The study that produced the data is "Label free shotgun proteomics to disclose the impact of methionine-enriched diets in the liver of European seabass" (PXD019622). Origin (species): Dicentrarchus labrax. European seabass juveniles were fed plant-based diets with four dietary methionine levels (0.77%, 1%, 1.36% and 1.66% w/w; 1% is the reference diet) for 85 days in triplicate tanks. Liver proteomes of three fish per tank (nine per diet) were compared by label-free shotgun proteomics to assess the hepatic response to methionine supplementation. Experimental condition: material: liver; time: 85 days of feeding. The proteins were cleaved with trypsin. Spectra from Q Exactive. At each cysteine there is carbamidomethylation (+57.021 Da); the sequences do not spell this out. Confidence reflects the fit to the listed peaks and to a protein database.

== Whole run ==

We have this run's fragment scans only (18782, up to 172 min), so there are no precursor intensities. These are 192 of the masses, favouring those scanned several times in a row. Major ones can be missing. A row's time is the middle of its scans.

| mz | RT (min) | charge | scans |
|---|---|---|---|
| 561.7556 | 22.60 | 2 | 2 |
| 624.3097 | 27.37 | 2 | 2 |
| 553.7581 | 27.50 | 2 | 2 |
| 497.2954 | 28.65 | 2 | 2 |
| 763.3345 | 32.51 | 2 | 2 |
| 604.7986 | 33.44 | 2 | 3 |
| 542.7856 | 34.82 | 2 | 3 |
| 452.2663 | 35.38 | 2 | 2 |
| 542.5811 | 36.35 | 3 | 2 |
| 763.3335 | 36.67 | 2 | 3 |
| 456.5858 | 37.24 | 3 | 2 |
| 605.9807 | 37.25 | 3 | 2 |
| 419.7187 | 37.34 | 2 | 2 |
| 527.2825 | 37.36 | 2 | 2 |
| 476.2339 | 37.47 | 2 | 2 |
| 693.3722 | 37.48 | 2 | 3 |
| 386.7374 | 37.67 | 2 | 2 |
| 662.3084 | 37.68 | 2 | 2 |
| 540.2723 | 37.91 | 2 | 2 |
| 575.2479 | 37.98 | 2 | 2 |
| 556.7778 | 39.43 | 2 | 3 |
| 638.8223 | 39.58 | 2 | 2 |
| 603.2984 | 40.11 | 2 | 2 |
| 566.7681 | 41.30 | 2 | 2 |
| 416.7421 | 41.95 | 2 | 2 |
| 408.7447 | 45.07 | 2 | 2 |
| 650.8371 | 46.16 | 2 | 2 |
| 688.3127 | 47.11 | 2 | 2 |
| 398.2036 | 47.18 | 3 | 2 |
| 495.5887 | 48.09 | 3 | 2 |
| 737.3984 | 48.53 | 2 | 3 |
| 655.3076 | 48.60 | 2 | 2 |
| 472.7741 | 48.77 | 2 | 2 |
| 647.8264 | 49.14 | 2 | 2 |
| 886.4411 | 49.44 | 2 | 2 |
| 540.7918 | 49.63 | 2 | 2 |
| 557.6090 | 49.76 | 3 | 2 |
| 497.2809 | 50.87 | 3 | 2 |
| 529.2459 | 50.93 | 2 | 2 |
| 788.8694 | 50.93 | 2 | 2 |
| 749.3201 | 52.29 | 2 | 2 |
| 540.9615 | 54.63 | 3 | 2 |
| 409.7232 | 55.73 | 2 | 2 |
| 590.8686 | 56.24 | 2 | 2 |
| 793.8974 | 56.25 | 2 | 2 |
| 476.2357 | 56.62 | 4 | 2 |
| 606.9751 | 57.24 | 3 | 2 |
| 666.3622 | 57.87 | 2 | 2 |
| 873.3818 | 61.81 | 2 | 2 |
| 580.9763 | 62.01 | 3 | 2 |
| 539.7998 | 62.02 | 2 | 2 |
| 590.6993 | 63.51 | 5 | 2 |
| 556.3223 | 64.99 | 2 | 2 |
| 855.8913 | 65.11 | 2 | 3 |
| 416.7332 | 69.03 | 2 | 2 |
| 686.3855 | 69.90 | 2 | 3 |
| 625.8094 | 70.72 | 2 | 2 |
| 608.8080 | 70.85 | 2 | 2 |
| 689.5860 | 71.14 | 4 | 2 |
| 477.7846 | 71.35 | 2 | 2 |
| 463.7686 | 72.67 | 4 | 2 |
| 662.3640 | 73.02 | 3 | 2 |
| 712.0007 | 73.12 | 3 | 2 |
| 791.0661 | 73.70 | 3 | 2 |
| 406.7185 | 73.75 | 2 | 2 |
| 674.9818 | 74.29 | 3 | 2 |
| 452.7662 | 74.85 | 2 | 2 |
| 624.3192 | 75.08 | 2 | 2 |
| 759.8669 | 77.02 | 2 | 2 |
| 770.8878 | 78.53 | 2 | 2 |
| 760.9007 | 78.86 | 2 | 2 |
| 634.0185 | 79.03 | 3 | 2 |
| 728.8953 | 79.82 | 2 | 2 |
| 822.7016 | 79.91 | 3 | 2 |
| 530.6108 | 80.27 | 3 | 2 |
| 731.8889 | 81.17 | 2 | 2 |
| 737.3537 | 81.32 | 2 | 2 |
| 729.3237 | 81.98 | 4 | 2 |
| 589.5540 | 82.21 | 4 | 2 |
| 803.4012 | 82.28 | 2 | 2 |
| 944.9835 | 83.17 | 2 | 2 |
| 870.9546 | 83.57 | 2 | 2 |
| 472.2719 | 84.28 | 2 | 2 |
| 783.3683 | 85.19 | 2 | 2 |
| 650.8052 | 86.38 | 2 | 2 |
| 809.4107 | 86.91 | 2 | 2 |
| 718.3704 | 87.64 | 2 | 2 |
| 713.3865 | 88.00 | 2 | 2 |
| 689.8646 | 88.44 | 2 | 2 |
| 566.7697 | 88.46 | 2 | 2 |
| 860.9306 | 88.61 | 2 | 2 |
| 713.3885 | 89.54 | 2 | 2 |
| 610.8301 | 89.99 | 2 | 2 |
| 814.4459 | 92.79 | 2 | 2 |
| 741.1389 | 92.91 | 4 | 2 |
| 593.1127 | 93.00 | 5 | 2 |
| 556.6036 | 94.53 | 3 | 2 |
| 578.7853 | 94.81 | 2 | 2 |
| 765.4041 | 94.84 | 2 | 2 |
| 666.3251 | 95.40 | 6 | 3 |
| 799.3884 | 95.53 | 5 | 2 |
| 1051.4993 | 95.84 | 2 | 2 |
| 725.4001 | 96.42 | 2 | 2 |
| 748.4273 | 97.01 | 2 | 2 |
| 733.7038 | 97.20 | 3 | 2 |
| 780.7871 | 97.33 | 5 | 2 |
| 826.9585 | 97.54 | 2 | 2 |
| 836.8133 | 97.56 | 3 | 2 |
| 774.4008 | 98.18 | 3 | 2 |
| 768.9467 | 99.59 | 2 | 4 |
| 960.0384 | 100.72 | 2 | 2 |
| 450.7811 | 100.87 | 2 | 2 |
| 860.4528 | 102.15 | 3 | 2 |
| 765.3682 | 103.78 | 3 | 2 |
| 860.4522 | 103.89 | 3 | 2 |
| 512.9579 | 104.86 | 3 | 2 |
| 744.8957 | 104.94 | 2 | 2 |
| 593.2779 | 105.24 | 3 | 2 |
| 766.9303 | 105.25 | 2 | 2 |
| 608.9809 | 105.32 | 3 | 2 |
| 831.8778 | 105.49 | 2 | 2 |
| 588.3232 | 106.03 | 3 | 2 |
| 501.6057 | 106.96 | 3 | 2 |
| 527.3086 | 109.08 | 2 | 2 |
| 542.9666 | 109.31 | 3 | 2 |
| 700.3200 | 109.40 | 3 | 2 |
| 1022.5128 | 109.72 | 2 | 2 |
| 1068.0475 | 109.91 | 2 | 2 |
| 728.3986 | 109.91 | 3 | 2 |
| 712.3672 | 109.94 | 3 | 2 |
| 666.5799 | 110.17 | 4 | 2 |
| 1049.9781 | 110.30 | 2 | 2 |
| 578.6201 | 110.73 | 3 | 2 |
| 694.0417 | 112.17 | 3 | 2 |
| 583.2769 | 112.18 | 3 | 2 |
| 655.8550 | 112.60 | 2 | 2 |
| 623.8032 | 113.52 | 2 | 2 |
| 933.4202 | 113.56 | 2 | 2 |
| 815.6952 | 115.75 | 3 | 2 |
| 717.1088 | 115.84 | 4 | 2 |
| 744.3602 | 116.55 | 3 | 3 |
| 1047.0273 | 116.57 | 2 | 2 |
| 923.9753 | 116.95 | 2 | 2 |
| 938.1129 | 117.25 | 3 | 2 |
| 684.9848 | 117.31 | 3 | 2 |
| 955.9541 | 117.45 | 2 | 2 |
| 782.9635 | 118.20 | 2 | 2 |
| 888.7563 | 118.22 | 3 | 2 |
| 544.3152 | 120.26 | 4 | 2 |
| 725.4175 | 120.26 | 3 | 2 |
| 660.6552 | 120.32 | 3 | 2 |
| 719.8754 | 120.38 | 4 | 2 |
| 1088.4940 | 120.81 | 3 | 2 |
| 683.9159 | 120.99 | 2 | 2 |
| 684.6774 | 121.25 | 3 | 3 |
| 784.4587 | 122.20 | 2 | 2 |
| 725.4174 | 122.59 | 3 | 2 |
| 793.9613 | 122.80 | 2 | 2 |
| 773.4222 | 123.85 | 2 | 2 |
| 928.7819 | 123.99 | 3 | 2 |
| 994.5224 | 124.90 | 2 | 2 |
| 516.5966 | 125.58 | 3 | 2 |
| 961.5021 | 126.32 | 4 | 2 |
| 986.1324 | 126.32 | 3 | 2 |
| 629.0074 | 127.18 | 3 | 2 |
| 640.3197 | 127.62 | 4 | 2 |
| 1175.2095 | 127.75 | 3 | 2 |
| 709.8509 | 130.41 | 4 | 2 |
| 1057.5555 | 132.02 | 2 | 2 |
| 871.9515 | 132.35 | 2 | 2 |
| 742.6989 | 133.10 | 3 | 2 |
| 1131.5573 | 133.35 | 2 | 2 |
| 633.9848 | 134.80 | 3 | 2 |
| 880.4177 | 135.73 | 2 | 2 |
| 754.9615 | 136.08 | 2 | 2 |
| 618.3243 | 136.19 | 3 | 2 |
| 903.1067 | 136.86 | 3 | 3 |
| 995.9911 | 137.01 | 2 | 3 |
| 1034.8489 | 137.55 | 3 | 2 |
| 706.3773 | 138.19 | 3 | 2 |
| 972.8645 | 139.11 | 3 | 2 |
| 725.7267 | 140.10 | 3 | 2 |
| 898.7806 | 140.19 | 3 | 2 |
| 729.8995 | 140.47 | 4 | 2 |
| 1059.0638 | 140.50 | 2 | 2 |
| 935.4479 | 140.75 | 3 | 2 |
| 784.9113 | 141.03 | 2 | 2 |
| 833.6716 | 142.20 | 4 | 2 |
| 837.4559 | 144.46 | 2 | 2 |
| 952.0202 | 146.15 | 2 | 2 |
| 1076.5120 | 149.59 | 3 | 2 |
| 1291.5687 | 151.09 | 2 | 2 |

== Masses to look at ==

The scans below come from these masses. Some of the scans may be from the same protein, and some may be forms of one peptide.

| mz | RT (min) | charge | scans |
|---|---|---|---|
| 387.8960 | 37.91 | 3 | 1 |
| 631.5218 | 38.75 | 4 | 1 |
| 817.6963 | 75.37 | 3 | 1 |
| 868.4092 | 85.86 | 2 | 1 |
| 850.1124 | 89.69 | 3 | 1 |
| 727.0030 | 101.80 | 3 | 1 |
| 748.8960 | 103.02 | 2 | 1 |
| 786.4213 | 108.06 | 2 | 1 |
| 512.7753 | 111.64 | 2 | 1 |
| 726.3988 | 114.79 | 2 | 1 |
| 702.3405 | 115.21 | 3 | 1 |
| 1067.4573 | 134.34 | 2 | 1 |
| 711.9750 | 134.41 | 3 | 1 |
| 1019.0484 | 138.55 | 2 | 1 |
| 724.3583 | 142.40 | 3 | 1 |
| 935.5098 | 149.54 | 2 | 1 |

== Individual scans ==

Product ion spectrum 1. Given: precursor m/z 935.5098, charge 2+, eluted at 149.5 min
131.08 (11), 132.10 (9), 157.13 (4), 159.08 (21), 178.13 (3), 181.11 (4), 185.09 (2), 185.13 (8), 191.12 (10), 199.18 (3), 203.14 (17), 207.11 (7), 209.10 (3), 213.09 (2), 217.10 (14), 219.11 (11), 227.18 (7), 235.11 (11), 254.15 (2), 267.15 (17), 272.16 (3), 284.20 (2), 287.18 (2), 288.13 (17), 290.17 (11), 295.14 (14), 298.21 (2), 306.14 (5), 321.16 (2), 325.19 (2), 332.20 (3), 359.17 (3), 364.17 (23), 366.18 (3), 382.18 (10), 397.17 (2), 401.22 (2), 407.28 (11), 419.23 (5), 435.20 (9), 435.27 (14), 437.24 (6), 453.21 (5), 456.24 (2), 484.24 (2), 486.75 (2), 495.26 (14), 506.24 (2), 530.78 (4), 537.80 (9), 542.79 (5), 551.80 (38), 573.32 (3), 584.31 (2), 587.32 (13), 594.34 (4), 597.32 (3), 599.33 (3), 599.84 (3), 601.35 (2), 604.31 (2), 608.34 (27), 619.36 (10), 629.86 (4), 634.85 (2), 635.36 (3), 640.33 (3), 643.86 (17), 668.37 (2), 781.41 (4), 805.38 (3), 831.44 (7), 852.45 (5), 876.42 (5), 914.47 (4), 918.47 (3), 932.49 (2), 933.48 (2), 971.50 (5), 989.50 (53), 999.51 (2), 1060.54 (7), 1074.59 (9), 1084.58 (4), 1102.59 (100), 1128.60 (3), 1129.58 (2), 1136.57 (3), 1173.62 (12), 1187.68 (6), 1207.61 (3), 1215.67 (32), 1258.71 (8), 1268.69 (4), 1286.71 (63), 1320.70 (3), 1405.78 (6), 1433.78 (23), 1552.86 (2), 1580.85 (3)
Proposed peptide: LLAHPSPDTGLLAFFSAL (confidence 99%)
Protein: Isochorismatase domain containing 2 (A0A8C4DFE2)
Marked peaks:
131.08 internal TG-CO
132.10 y(1)
159.08 internal TG
181.11 internal AH-CO
185.09 internal PS
185.13 y(2)-H2O
191.12 internal AF-CO
199.18 a(2)
203.14 y(2)
207.11 internal FS-CO
209.10 internal AH
213.09 internal PD
217.10 internal FS-H2O
219.11 internal AF
227.18 b(2)
235.11 internal FS
267.15 internal FF-CO
272.16 y(3)-H2O
284.20 internal GLL
288.13 internal FSA-H2O
290.17 y(3)
295.14 internal FF
298.21 b(3)
306.14 internal FSA
332.20 internal LAF
364.17 internal FFS-H2O
366.18 internal AFF
382.18 internal FFS
397.17 internal PSPD
407.28 a(4)
419.23 y(4)-H2O
435.27 b(4)
437.24 y(4)
453.21 internal AFFS
484.24 internal PDTGL
495.26 b(10)++
542.79 b(11)-H2O++
551.80 b(11)++
584.31 y(5)
597.32 internal PDTGLL
599.33 b(12)-H2O++
599.84 b(12)-H2O++ M+1
601.35 b(6)-H2O
608.34 b(12)++
619.36 b(6)
634.85 b(13)-H2O++
635.36 b(13)-H2O++ M+1
643.86 b(13)++
831.44 b(8)
914.47 b(9)-H2O
932.49 b(9)
933.48 b(9) M+1
971.50 b(10)-H2O
989.50 b(10)
1074.59 a(11)
1084.58 b(11)-H2O
1102.59 b(11)
1187.68 a(12)
1215.67 b(12)
1258.71 a(13)
1268.69 b(13)-H2O
1286.71 b(13)
1405.78 a(14)
1433.78 b(14)
1552.86 a(15)
1580.85 b(15)

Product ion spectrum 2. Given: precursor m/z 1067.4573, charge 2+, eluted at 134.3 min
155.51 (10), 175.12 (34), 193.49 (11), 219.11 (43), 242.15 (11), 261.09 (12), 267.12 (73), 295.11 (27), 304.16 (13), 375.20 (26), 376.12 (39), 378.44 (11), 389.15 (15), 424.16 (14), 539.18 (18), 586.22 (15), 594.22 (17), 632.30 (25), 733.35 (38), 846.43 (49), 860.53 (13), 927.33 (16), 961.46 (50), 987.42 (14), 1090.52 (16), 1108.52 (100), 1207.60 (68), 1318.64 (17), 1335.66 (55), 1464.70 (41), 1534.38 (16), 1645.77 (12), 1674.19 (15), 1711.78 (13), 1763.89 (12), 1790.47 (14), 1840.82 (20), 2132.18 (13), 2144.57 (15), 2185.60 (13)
Proposed peptide: YMEDMEQVFDLTQEAER (confidence 99%)
Protein: F-BAR domain-containing protein (pacsin3, A0A8C4HG94)
Marked peaks:
175.12 y(1)
261.09 internal ME
267.12 a(2)
295.11 b(2)
304.16 y(2)
375.20 y(3)
376.12 internal MED
389.15 internal MEQ
424.16 b(3)
539.18 b(4)
632.30 y(5)
733.35 y(6)
846.43 y(7)
927.33 b(7)
961.46 y(8)
1090.52 y(9)-H2O
1108.52 y(9)
1207.60 y(10)
1318.64 y(11)-NH3
1335.66 y(11)
1464.70 y(12)

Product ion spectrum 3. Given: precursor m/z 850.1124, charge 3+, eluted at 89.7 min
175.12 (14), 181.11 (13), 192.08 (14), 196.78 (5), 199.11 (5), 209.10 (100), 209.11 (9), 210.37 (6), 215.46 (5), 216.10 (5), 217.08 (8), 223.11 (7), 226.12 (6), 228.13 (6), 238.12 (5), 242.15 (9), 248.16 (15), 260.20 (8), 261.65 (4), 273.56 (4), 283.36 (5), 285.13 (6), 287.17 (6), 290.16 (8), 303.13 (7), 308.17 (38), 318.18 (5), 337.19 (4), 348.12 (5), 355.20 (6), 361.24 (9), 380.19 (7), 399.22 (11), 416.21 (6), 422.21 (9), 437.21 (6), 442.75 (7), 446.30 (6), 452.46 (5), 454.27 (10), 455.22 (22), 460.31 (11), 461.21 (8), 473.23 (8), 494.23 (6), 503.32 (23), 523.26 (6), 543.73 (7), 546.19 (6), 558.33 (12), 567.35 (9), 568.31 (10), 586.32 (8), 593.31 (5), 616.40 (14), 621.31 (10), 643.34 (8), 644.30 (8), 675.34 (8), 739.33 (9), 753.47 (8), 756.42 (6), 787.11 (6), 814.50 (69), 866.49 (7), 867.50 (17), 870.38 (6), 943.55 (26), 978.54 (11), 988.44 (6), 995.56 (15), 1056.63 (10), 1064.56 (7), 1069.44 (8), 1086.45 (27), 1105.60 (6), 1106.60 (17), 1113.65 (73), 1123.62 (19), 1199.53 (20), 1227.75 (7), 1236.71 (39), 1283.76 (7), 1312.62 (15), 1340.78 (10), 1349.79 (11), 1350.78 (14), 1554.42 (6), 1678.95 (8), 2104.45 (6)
Proposed peptide: AHVNTSEMTDIIIQQNHIGSVIK (confidence 99%)
Protein: Protein BCCIP homolog (A0A8P4GI15)
Marked peaks:
181.11 a(2)
209.10 b(2)
216.10 internal NT
217.08 internal SE
242.15 internal IQ
260.20 y(2)
290.16 b(3)-H2O
303.13 internal NTS
308.17 b(3)
348.12 internal SEM
422.21 b(4)
446.30 y(4)
461.21 internal MTDI
503.32 y(5)
523.26 b(5)
543.73 b(10)++
616.40 y(6)
739.33 b(7)
753.47 y(7)
867.50 y(8)
870.38 b(8)
978.54 y(9)-NH3
995.56 y(9)
1086.45 b(10)
1105.60 y(10)-H2O
1106.60 y(10)-NH3
1123.62 y(10)
1199.53 b(11)
1236.71 y(11)
1312.62 b(12)
1349.79 y(12)
1350.78 y(12) M+1
1678.95 y(15)

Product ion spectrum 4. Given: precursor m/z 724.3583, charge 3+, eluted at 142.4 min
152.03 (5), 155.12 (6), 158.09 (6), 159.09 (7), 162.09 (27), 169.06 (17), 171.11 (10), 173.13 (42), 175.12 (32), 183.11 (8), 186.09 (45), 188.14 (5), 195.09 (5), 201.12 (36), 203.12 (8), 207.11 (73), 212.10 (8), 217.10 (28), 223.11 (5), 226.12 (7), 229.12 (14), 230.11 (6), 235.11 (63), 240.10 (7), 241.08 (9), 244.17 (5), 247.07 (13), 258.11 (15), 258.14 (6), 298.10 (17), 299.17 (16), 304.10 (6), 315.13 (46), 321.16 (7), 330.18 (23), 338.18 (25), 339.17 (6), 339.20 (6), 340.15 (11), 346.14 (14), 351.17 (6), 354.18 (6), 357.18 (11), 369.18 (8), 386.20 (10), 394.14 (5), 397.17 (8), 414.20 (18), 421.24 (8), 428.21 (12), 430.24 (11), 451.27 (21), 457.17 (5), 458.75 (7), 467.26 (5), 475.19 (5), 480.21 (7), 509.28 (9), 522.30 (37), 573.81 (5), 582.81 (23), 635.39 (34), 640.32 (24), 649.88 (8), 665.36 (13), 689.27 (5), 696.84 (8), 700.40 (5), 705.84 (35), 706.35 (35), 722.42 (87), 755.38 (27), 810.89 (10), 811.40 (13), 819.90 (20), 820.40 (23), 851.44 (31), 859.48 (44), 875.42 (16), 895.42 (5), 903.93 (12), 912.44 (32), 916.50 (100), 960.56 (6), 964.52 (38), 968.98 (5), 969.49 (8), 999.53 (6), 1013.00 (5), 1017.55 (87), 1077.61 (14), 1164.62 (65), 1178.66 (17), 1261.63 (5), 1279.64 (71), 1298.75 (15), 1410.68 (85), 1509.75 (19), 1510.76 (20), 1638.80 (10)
Proposed peptide: FSLGQEVMDFTGHSLALYR (confidence 99%)
Protein: Rab GDP dissociation inhibitor (A0A8C4NUK5)
Marked peaks:
158.09 y(1)-NH3
171.11 internal LG
173.13 internal SL-CO
175.12 y(1)
183.11 internal SL-H2O
186.09 internal GQ
195.09 internal GH
201.12 internal SL
207.11 a(2)
217.10 b(2)-H2O
229.12 internal EV
230.11 internal QE-CO
235.11 b(2)
240.10 internal QE-H2O
247.07 internal MD
258.11 internal QE
258.14 internal SLG
299.17 internal LGQ
315.13 internal GQE
321.16 y(2)-NH3
330.18 b(3)-H2O
338.18 y(2)
339.17 internal QEV-H2O
346.14 internal VMD
357.18 internal QEV
386.20 internal SLGQ
394.14 internal MDF
414.20 internal GQEV
421.24 y(7)-H2O++
428.21 internal LGQE
430.24 y(7)++
451.27 y(3)
458.75 y(8)++
475.19 internal EVMD
509.28 y(9)++
522.30 y(4)
573.81 y(10)-H2O++
582.81 y(10)++
635.39 y(5)
640.32 y(11)++
696.84 y(12)-H2O++
705.84 y(12)++
706.35 y(12)++ M+1
722.42 y(6)
755.38 y(13)++
810.89 y(14)-H2O++
811.40 y(14)-H2O++ M+1
819.90 y(14)++
820.40 y(14)++ M+1
859.48 y(7)
875.42 y(15)-NH3++
903.93 y(16)-NH3++
912.44 y(16)++
916.50 y(8)
968.98 y(17)++
969.49 y(17)++ M+1
999.53 y(9)-H2O
1017.55 y(9)
1164.62 y(10)
1261.63 y(11)-H2O
1279.64 y(11)
1410.68 y(12)
1509.75 y(13)
1510.76 y(13) M+1
1638.80 y(14)

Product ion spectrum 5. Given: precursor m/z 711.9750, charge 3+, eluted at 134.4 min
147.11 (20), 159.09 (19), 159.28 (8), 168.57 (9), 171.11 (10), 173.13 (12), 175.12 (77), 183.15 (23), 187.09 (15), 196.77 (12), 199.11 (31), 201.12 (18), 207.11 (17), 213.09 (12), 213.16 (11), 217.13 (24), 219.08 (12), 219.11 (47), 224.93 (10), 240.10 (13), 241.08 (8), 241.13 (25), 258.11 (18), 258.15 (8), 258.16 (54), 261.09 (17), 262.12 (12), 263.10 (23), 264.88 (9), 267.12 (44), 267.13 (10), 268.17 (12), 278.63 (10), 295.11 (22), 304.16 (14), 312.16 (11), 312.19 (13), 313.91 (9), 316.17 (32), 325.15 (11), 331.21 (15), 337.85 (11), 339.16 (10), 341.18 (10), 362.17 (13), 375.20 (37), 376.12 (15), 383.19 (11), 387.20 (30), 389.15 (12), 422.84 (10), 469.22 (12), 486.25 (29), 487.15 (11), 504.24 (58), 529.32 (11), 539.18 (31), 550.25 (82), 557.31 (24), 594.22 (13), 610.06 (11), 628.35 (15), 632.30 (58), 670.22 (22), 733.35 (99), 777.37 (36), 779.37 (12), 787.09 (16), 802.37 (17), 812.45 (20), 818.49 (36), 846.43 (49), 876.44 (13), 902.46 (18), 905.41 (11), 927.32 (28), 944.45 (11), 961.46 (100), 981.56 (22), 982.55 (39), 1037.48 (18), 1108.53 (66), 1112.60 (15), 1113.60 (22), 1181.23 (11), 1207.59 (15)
Same neutral mass as scan 2, at another charge and at about the same time. The peaks in common include that scan's y(2), y(3), y(5), y(6), y(7), y(8), y(9) and y(10).
Proposed peptide: YMEDMEQVFDLTQEAER (confidence 99%)
Protein: F-BAR domain-containing protein (pacsin3, A0A8C4HG94)
Marked peaks:
175.12 y(1)
267.12 a(2)
295.11 b(2)
304.16 y(2)
362.17 internal VFD
375.20 y(3)
376.12 internal MED
389.15 internal MEQ
504.24 y(4)
539.18 b(4)
632.30 y(5)
670.22 b(5)
733.35 y(6)
846.43 y(7)
927.32 b(7)
961.46 y(8)
1108.53 y(9)
1207.59 y(10)

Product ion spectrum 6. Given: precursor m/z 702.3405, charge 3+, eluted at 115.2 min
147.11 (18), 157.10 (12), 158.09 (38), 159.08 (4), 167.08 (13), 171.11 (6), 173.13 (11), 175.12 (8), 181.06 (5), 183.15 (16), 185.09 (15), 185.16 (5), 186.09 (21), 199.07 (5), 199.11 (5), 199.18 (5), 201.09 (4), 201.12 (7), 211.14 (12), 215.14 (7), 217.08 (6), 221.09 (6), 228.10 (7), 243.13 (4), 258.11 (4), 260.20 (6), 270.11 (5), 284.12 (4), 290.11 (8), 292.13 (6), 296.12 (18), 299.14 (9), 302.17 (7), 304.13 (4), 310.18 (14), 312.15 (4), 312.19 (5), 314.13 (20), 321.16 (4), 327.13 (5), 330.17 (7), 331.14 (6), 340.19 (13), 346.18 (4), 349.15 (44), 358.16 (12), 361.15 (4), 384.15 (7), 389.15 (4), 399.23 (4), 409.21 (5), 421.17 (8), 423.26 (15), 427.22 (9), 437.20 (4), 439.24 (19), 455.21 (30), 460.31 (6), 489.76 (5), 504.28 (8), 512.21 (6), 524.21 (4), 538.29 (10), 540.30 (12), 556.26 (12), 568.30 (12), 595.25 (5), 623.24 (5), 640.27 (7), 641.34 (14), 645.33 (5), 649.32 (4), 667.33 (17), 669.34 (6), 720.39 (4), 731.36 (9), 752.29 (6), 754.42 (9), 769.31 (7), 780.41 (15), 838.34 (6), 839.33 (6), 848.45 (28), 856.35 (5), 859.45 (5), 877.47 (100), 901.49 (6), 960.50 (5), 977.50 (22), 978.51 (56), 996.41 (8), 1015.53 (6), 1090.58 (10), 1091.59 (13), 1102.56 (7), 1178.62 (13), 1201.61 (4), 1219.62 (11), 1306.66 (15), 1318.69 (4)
Proposed peptide: NAYYGAESASITPLEDLYK (confidence 99%)
Protein: Rab GDP dissociation inhibitor (A0A8C4NUK5)
Marked peaks:
147.11 y(1)
158.09 a(2)
159.08 internal SA
171.11 internal TP-CO
173.13 internal SI-CO
183.15 internal PL-CO
186.09 b(2)
199.07 internal ES-H2O
199.11 internal TP
201.09 internal AE
201.12 internal SI
211.14 internal PL
215.14 internal IT
217.08 internal ES
221.09 internal YG
243.13 internal LE
258.11 internal GAE
292.13 internal YGA
299.14 internal YY-CO
302.17 internal SIT
310.18 y(2)
312.19 internal ITP
321.16 a(3)
327.13 internal YY
331.14 b(3)-H2O
340.19 internal PLE
349.15 b(3)
358.16 internal LED
384.15 internal YYG
399.23 internal SITP
421.17 internal YGAE
423.26 y(3)
439.24 y(7)++
455.21 internal PLED
489.76 y(8)++
512.21 b(4)
538.29 y(4)
568.30 internal PLEDL
623.24 b(6)-NH3
640.27 b(6)
649.32 y(5)-H2O
667.33 y(5)
731.36 internal PLEDLY
752.29 b(7)-NH3
769.31 b(7)
780.41 y(6)
838.34 b(8)-H2O
839.33 b(8)-H2O M+1
856.35 b(8)
859.45 y(7)-H2O
877.47 y(7)
960.50 y(8)-H2O
978.51 y(8)
996.41 b(10)-H2O
1091.59 y(9)
1178.62 y(10)
1318.69 y(12)-H2O

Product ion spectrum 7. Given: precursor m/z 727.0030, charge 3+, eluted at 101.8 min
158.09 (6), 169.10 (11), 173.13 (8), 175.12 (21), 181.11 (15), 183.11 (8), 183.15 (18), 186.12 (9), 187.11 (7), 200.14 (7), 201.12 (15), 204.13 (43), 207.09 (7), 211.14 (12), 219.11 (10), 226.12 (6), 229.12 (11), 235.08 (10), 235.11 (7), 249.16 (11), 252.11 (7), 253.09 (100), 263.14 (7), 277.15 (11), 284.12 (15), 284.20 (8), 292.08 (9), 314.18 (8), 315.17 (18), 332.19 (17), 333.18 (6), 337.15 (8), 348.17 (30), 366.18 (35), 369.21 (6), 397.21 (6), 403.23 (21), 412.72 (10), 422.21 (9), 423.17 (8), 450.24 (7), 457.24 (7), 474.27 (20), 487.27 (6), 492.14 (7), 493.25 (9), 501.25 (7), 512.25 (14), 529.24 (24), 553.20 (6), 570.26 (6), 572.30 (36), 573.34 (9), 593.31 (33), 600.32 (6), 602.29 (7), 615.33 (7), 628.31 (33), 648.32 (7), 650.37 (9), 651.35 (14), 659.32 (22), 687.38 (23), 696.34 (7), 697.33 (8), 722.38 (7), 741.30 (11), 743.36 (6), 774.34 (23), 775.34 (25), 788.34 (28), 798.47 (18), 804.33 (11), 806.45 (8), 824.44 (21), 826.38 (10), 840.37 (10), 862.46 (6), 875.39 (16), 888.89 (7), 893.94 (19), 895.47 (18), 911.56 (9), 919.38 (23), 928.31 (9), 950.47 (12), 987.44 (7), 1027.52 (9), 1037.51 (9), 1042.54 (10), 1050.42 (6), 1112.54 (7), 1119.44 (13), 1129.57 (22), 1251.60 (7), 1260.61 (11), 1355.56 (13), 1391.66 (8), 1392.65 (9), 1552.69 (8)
Proposed peptide: HDIYVCMMSFAHNVAAQGK (confidence 99%)
Protein: Rab GDP dissociation inhibitor (A0A8C4NUK5)
Marked peaks:
186.12 y(2)-H2O
187.11 y(2)-NH3
201.12 internal DI-CO
204.13 y(2)
219.11 internal FA
229.12 internal DI
235.08 b(2)-H2O
235.11 internal SF
249.16 internal IY-CO
252.11 internal HN
253.09 b(2)
263.14 internal YV
277.15 internal IY
292.08 internal CM
314.18 y(3)-H2O
315.17 y(3)-NH3
332.19 y(3)
348.17 b(3)-H2O
366.18 b(3)
403.23 y(4)
412.72 y(8)++
422.21 internal AHNV
423.17 internal YVC
457.24 y(5)-NH3
474.27 y(5)
501.25 a(4)
529.24 b(4)
573.34 y(6)
600.32 a(5)
628.31 b(5)
687.38 y(7)
696.34 y(13)++
788.34 b(6)
824.44 y(8)
888.89 b(15)++
895.47 y(9)
919.38 b(7)
1042.54 y(10)
1050.42 b(8)
1112.54 y(11)-NH3
1119.44 b(9)-H2O
1129.57 y(11)
1260.61 y(12)
1355.56 b(11)
1391.66 y(13)
1392.65 y(13) M+1

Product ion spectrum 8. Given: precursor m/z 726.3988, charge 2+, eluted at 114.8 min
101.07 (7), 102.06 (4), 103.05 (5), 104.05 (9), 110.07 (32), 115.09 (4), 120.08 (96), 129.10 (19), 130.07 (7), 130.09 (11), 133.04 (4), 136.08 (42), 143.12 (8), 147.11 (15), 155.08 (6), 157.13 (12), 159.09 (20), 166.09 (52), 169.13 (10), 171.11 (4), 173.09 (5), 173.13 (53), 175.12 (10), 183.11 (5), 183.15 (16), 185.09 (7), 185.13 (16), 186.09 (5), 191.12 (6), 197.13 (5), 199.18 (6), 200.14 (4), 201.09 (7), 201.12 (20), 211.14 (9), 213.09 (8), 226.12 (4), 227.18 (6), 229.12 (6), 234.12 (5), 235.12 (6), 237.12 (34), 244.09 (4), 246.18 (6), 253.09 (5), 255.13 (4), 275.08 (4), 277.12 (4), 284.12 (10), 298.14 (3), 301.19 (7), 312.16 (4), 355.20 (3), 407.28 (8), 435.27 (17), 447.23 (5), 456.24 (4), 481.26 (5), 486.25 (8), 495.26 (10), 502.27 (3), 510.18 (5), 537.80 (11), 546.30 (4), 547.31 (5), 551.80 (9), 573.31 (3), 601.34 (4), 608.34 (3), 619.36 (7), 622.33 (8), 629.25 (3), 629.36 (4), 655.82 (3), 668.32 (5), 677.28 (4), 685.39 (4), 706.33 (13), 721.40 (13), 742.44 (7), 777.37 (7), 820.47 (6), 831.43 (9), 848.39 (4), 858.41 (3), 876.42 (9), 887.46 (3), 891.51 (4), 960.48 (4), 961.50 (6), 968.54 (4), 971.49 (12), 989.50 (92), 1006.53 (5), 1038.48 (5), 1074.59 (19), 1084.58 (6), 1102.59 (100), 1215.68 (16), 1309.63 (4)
Relative to scan 1, this peptide measures about 418.22 Da lighter. The peaks in common include that scan's b(6), b(8), b(10), b(10)++, b(11), b(11)++, b(12) and b(12)++. Moved by the same mass: that scan's y(5) to 166.09 (y(1) here).
Proposed peptide: LLAHPSPDTGLLAF (confidence 99%)
Protein: Isochorismatase domain containing 2 (A0A8C4DFE2)
Marked peaks:
110.07 imm. H
120.08 imm. F
143.12 internal GL-CO
157.13 internal LA-CO
166.09 y(1)
171.11 internal GL
185.09 internal PS
185.13 internal LA
199.18 a(2)
213.09 internal PD
227.18 b(2)
235.12 internal HP
237.12 y(2)
407.28 a(4)
435.27 b(4)
486.25 b(10)-H2O++
495.26 b(10)++
551.80 b(11)++
601.34 b(6)-H2O
608.34 b(12)++
619.36 b(6)
831.43 b(8)
971.49 b(10)-H2O
989.50 b(10)
1074.59 a(11)
1084.58 b(11)-H2O
1102.59 b(11)
1215.68 b(12)

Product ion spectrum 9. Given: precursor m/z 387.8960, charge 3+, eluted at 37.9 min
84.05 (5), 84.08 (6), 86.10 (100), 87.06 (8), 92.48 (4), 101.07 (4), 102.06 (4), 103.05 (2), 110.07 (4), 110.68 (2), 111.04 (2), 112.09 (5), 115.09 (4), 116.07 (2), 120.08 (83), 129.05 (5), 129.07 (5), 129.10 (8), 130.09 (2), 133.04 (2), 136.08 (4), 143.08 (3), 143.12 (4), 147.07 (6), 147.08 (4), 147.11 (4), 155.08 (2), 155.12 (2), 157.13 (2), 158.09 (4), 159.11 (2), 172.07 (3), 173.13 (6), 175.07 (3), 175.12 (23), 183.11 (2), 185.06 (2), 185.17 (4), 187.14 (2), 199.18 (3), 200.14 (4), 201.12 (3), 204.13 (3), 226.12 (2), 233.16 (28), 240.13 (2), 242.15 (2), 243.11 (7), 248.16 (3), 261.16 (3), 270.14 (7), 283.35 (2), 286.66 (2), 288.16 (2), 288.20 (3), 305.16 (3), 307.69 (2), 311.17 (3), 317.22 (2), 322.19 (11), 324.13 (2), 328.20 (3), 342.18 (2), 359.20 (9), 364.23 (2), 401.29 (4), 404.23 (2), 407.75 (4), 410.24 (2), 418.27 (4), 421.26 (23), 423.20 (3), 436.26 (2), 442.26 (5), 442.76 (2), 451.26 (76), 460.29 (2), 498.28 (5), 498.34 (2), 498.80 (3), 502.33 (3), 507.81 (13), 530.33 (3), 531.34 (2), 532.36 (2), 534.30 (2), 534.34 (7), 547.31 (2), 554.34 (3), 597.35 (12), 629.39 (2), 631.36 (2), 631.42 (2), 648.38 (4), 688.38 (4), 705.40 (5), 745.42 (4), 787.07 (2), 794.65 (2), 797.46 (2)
Proposed peptide: FISSIVRPSR (confidence 99%)
Protein: poly(ADP-ribose) glycohydrolase (pargl, A0A8C4GI85)
Marked peaks:
86.10 imm. L/I
112.09 imm. R-NH3
120.08 imm. F
147.08 internal SS-CO
158.09 y(1)-NH3
173.13 internal IS-CO
175.07 internal SS
175.12 y(1)
183.11 internal IS-H2O
201.12 internal IS
233.16 a(2)
261.16 b(2)
270.14 internal ISS-H2O
288.16 internal ISS
307.69 y(5)++
342.18 y(3)-NH3
359.20 y(3)
364.23 y(6)++
407.75 y(7)++
442.26 b(8)-NH3++
442.76 y(8)-NH3++
451.26 y(8)++
498.28 y(4)-NH3
498.80 y(9)-H2O++
507.81 y(9)++
597.35 y(5)-NH3
797.46 y(7)-NH3
Likely interfering peptide: AGNIVFR/2 at m/z 388.72, with b(2) 129.07, b(3) 243.11, y(2) 322.19, y(3) 421.26, y(4) 534.34, y(5) 648.38, y(6) 705.40

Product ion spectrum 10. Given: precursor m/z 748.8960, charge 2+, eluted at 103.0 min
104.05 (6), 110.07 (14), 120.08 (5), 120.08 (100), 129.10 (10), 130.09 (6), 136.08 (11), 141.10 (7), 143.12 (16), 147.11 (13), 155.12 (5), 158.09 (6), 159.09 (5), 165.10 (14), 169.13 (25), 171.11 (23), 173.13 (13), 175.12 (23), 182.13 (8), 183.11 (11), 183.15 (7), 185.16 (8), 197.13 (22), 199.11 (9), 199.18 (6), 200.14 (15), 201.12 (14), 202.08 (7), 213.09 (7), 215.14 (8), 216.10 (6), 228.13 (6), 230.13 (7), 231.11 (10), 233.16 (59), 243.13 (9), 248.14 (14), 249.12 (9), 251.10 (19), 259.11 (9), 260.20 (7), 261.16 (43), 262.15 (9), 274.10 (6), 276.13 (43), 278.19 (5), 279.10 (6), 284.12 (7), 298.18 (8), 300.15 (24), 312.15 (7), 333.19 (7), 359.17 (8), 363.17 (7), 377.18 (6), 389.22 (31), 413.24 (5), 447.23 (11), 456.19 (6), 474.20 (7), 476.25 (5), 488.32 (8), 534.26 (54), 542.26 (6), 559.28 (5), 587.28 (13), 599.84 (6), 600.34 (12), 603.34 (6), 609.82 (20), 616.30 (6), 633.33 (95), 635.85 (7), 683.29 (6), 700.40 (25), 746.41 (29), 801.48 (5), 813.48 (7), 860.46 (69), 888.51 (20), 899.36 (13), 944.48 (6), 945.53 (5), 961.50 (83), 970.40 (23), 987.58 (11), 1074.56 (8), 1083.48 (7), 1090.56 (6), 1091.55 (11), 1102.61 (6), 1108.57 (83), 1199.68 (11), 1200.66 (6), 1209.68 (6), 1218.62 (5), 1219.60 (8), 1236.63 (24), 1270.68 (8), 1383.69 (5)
Proposed peptide: IFQFTNIVSNASR (confidence 99%)
Protein: Isochorismatase domain containing 2 (A0A8C4DFE2)
Marked peaks:
120.08 imm. F
158.09 y(1)-NH3
175.12 y(1)
200.14 internal NI-CO
202.08 internal SN
216.10 internal TN
228.13 internal NI
231.11 internal FT-H2O
233.16 a(2)
248.14 internal FQ-CO
249.12 internal FT
261.16 b(2)
262.15 y(2)
276.13 internal FQ
333.19 y(3)
359.17 internal QFT-H2O
363.17 internal FTN
377.18 internal QFT
389.22 b(3)
447.23 y(4)
476.25 internal FTNI
534.26 y(5)
609.82 y(11)-H2O++
616.30 y(6)-NH3
633.33 y(6)
746.41 y(7)
860.46 y(8)
944.48 y(9)-NH3
961.50 y(9)
1090.56 y(10)-H2O
1091.55 y(10)-NH3
1108.57 y(10)
1218.62 b(11)-NH3
1219.60 y(11)-NH3
1236.63 y(11)
1383.69 y(12)

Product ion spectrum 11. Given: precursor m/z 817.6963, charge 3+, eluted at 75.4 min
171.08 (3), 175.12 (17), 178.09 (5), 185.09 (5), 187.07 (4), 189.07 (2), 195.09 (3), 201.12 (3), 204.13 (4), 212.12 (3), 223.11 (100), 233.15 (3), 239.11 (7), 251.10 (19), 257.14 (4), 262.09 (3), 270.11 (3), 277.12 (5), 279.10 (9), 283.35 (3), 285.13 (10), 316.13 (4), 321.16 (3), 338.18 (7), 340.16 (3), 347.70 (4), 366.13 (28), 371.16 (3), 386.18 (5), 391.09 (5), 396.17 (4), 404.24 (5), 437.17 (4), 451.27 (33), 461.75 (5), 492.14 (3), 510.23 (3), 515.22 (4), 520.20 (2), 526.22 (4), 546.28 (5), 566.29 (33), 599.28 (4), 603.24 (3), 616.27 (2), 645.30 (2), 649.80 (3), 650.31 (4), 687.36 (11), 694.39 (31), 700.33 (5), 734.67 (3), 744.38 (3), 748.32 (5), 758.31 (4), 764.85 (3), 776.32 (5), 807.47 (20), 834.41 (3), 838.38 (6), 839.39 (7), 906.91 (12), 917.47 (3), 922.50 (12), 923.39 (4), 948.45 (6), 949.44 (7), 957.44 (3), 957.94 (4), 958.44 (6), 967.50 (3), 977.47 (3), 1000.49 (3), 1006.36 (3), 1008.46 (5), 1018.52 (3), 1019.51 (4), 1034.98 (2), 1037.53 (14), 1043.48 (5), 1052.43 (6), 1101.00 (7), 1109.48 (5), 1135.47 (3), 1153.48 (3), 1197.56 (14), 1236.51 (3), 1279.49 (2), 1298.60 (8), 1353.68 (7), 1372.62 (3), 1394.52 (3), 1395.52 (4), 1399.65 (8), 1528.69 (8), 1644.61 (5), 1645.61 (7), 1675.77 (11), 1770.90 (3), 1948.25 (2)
Proposed peptide: SYDATTHFETTCDDIKDIYR (confidence 99%)
Protein: Rab GDP dissociation inhibitor (A0A8C4NUK5)
Marked peaks:
175.12 y(1)
187.07 internal DA
223.11 a(2)
239.11 internal TH
251.10 b(2)
257.14 internal HF-CO
262.09 internal TC
277.12 internal FE
279.10 internal YD
285.13 internal HF
321.16 y(2)-NH3
338.18 y(2)
340.16 internal TTH
347.70 y(5)++
366.13 b(3)
386.18 internal THF
391.09 internal CDD
404.24 y(6)++
437.17 b(4)
451.27 y(3)
461.75 y(7)++
492.14 internal TCDD
515.22 internal THFE
520.20 b(5)-H2O
566.29 y(4)
599.28 y(9)++
649.80 y(10)++
694.39 y(5)
700.33 y(11)++
748.32 a(7)
758.31 b(7)-H2O
764.85 y(12)++
776.32 b(7)
807.47 y(6)
838.38 y(13)++
906.91 y(14)++
922.50 y(7)
923.39 b(8)
957.44 y(15)++
957.94 y(15)++ M+1
958.44 y(15)++ M+2
1019.51 y(8)-H2O
1037.53 y(8)
1043.48 y(17)++
1052.43 b(9)
1101.00 y(18)++
1135.47 b(10)-H2O
1153.48 b(10)
1197.56 y(9)
1236.51 b(11)-H2O
1298.60 y(10)
1399.65 y(11)
1528.69 y(12)
1644.61 b(14)
1645.61 b(14) M+1
1675.77 y(13)

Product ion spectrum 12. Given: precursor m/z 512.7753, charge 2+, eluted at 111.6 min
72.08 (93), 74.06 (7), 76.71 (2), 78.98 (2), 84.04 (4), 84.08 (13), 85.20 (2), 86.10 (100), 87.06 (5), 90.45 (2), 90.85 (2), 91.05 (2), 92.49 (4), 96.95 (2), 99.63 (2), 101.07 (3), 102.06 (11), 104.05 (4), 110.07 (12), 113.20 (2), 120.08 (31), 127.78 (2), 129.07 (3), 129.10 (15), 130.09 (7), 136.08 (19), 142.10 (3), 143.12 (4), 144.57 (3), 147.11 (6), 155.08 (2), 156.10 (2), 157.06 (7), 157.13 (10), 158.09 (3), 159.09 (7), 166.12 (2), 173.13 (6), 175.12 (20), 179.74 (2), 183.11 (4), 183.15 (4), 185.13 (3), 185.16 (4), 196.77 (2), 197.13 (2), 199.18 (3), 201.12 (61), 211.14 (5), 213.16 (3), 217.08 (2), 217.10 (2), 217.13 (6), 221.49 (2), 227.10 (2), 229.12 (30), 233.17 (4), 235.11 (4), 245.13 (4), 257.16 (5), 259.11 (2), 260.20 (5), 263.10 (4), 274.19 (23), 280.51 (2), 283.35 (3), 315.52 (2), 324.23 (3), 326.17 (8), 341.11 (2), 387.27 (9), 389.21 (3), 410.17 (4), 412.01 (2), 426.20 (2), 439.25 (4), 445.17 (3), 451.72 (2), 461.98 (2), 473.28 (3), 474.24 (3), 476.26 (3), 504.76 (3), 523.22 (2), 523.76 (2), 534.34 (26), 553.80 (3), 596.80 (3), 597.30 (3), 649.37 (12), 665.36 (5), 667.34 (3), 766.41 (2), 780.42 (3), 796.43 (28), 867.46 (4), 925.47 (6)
Proposed peptide: VEFDFLVR (confidence 99%)
Protein: Ribosome biogenesis protein WDR12 (WDR12, A0A8C4H765)
Marked peaks:
72.08 imm. V
84.04 imm. E-H2O
86.10 imm. L/I
102.06 imm. E
120.08 imm. F
158.09 y(1)-NH3
175.12 y(1)
185.16 internal LV-CO
201.12 a(2)
213.16 internal LV
229.12 b(2)
235.11 internal FD-CO
257.16 y(2)-NH3
263.10 internal FD
274.19 y(2)
387.27 y(3)
410.17 internal FDF
534.34 y(4)
649.37 y(5)
796.43 y(6)
925.47 y(7)

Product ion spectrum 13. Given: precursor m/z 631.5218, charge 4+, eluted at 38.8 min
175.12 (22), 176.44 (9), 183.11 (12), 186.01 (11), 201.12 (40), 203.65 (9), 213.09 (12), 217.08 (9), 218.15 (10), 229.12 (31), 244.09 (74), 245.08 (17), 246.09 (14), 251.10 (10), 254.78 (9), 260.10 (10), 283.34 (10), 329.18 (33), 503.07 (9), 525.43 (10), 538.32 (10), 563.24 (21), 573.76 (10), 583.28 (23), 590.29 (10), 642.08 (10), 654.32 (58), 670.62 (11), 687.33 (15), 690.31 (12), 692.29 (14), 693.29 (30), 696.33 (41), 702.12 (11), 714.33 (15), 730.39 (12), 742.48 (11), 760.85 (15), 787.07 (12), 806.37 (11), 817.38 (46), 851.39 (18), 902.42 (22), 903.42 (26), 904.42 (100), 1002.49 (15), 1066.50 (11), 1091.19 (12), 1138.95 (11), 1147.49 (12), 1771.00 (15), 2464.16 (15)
Proposed peptide: MNYSSEQEYPDLSQHNNHMAK (confidence 90%)
Protein: creatine kinase (LOC127368380, A0A8P4KK16)
Marked peaks:
201.12 y(2)-NH3
218.15 y(2)
246.09 b(2)
590.29 y(10)++
687.33 y(12)-H2O++
696.33 y(12)++
714.33 y(6)
851.39 y(7)
Likely interfering peptide: AGDISYASGTYR/2 at m/z 630.80, with y(1) 175.12, b(3) 244.09, y(5) 583.28, y(6) 654.32, y(7) 817.38, y(8) 904.42

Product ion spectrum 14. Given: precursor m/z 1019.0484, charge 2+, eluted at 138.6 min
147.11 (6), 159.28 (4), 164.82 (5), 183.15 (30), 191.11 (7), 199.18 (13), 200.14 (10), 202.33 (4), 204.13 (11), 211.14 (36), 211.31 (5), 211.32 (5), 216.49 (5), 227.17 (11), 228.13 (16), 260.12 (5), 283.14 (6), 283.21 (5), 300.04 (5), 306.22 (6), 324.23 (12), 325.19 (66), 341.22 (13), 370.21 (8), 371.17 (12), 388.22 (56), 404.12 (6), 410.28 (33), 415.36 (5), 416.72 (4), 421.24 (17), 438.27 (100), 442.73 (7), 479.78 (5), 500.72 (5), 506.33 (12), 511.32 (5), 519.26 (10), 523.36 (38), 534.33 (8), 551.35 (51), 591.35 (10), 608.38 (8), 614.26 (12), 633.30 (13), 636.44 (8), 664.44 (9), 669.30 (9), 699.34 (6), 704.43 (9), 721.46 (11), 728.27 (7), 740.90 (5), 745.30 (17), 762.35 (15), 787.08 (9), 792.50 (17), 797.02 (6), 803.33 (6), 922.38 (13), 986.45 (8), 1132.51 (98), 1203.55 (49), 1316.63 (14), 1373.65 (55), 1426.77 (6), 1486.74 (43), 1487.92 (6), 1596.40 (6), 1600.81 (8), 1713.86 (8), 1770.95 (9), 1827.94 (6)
Proposed peptide: LPINIIGLAPLCENMPSGK (confidence 99%)
Protein: Cytosol aminopeptidase (lap3, A0A8P4GE50)
Marked peaks:
147.11 y(1)
183.15 a(2)
199.18 internal II-CO
200.14 internal IN-CO
204.13 y(2)
211.14 b(2)
227.17 internal II
228.13 internal IN
306.22 b(3)-H2O
324.23 b(3)
325.19 internal PIN
341.22 internal INI
370.21 y(4)-H2O
371.17 internal PLC
388.22 y(4)
404.12 internal CEN
410.28 a(4)
421.24 b(4)-NH3
438.27 b(4)
519.26 y(5)
523.36 a(5)
534.33 b(5)-NH3
551.35 b(5)
608.38 internal PINIIG
614.26 internal PLCEN
633.30 y(6)
636.44 a(6)
664.44 b(6)
704.43 b(7)-NH3
721.46 b(7)
745.30 internal PLCENM
762.35 y(7)
922.38 y(8)
1132.51 y(10)
1203.55 y(11)
1316.63 y(12)
1373.65 y(13)
1486.74 y(14)
1713.86 y(16)

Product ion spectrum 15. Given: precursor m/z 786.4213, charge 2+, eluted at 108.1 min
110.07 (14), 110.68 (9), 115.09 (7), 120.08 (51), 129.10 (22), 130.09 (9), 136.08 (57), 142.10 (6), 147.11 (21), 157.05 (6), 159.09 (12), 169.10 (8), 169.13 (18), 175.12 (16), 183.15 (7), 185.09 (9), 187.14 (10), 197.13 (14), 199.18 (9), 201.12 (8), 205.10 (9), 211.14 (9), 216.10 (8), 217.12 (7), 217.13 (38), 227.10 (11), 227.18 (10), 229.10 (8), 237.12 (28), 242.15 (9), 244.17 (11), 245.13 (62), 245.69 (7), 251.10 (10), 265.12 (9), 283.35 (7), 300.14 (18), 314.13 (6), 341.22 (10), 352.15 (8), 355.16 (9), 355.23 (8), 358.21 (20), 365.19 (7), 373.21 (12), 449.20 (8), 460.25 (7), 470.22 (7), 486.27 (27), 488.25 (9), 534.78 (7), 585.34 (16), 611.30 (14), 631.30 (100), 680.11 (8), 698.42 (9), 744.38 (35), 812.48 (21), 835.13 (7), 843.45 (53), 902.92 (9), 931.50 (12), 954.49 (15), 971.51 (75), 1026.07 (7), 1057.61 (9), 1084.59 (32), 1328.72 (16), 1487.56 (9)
Proposed peptide: SGVPFIQVIPCAQR (confidence 99%)
Protein: WD repeat-containing protein 11 (wdr11, A0A8C4FGV2)
Marked peaks:
120.08 imm. F
175.12 y(1)
341.22 internal IQV
358.21 internal PFI
460.25 a(5)
486.27 internal PFIQ
488.25 b(5)
585.34 internal PFIQV
631.30 y(5)
698.42 internal PFIQVI
744.38 y(6)
843.45 y(7)
954.49 y(8)-NH3
971.51 y(8)
1084.59 y(9)
1328.72 y(11)

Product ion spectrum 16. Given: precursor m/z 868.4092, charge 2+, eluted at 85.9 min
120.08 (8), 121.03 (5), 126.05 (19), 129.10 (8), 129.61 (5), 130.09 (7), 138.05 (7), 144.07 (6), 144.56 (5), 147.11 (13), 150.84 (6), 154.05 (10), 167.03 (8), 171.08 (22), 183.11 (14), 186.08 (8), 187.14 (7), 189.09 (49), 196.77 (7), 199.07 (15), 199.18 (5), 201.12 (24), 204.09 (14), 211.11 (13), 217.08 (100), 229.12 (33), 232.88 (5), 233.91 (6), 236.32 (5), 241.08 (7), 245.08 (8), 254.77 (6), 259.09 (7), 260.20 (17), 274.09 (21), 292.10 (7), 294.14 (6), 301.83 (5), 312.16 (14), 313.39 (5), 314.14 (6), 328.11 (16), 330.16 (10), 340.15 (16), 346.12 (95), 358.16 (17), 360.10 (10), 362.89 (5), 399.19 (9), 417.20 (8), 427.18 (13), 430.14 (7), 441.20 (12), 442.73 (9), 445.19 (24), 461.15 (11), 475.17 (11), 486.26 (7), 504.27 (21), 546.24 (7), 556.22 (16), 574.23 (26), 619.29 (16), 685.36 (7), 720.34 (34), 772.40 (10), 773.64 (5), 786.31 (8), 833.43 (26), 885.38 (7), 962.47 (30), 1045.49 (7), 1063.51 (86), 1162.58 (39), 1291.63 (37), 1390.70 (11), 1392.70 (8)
Proposed peptide: SEEVEVTELTDEDLK (confidence 99%)
Protein: Thymopoietin b (tmpob, A0A8C4IPR0)
Marked peaks:
129.10 y(1)-H2O
130.09 y(1)-NH3
147.11 y(1)
183.11 internal VT-H2O
189.09 a(2)
199.07 b(2)-H2O
201.12 internal VT
211.11 internal EV-H2O
217.08 b(2)
229.12 internal EV
241.08 internal EE-H2O
245.08 internal DE
259.09 internal EE
260.20 y(2)
312.16 internal EVT-H2O
328.11 b(3)-H2O
330.16 internal EVT
340.15 internal EEV-H2O
346.12 b(3)
358.16 internal EEV
360.10 internal DED
417.20 a(4)
427.18 b(4)-H2O
445.19 b(4)
461.15 internal TDED
486.26 y(4)-H2O
504.27 y(4)
546.24 a(5)
556.22 b(5)-H2O
574.23 b(5)
619.29 y(5)
720.34 y(6)
833.43 y(7)
885.38 b(8)-H2O
962.47 y(8)
1063.51 y(9)
1162.58 y(10)
1291.63 y(11)
1390.70 y(12)

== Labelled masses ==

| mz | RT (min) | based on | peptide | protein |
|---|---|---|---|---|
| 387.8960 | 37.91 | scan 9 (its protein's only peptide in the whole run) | FISSIVRPSR | pargl (rests on one peptide) |
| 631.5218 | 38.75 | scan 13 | MNYSSEQEYPDLSQHNNHMAK | creatine kinase (A0A8P4KK16) |
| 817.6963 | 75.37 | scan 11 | SYDATTHFETTCDDIKDIYR | Rab GDP dissociation inhibitor (A0A8C4NUK5) |
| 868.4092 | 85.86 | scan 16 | SEEVEVTELTDEDLK | tmpob |
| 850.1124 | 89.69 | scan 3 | AHVNTSEMTDIIIQQNHIGSVIK | Protein BCCIP homolog (A0A8P4GI15) |
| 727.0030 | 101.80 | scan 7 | HDIYVCMMSFAHNVAAQGK | Rab GDP dissociation inhibitor (A0A8C4NUK5) |
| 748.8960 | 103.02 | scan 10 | IFQFTNIVSNASR | Isochorismatase domain containing 2 (A0A8C4DFE2) |
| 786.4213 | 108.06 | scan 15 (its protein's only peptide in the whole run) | SGVPFIQVIPCAQR | wdr11 (rests on one peptide) |
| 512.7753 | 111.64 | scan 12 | VEFDFLVR | WDR12 |
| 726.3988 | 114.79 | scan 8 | LLAHPSPDTGLLAF | Isochorismatase domain containing 2 (A0A8C4DFE2) |
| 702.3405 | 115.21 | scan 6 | NAYYGAESASITPLEDLYK | Rab GDP dissociation inhibitor (A0A8C4NUK5) |
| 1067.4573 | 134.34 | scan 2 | YMEDMEQVFDLTQEAER | pacsin3 |
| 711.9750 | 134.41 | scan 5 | YMEDMEQVFDLTQEAER | pacsin3 |
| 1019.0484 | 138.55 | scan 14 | LPINIIGLAPLCENMPSGK | lap3 |
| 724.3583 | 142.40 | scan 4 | FSLGQEVMDFTGHSLALYR | Rab GDP dissociation inhibitor (A0A8C4NUK5) |
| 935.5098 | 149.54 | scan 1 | LLAHPSPDTGLLAFFSAL | Isochorismatase domain containing 2 (A0A8C4DFE2) |

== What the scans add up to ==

- Scans 1, 8 and 10: 3 peptides of Isochorismatase domain containing 2 (A0A8C4DFE2). These scans cover residues 47-59 and 200-217 of its 217 residues.
- Scans 4, 6, 7 and 11: 4 peptides of Rab GDP dissociation inhibitor (A0A8C4NUK5). These scans cover residues 34-52, 173-191, 328-346 and 401-420 of its 446 residues.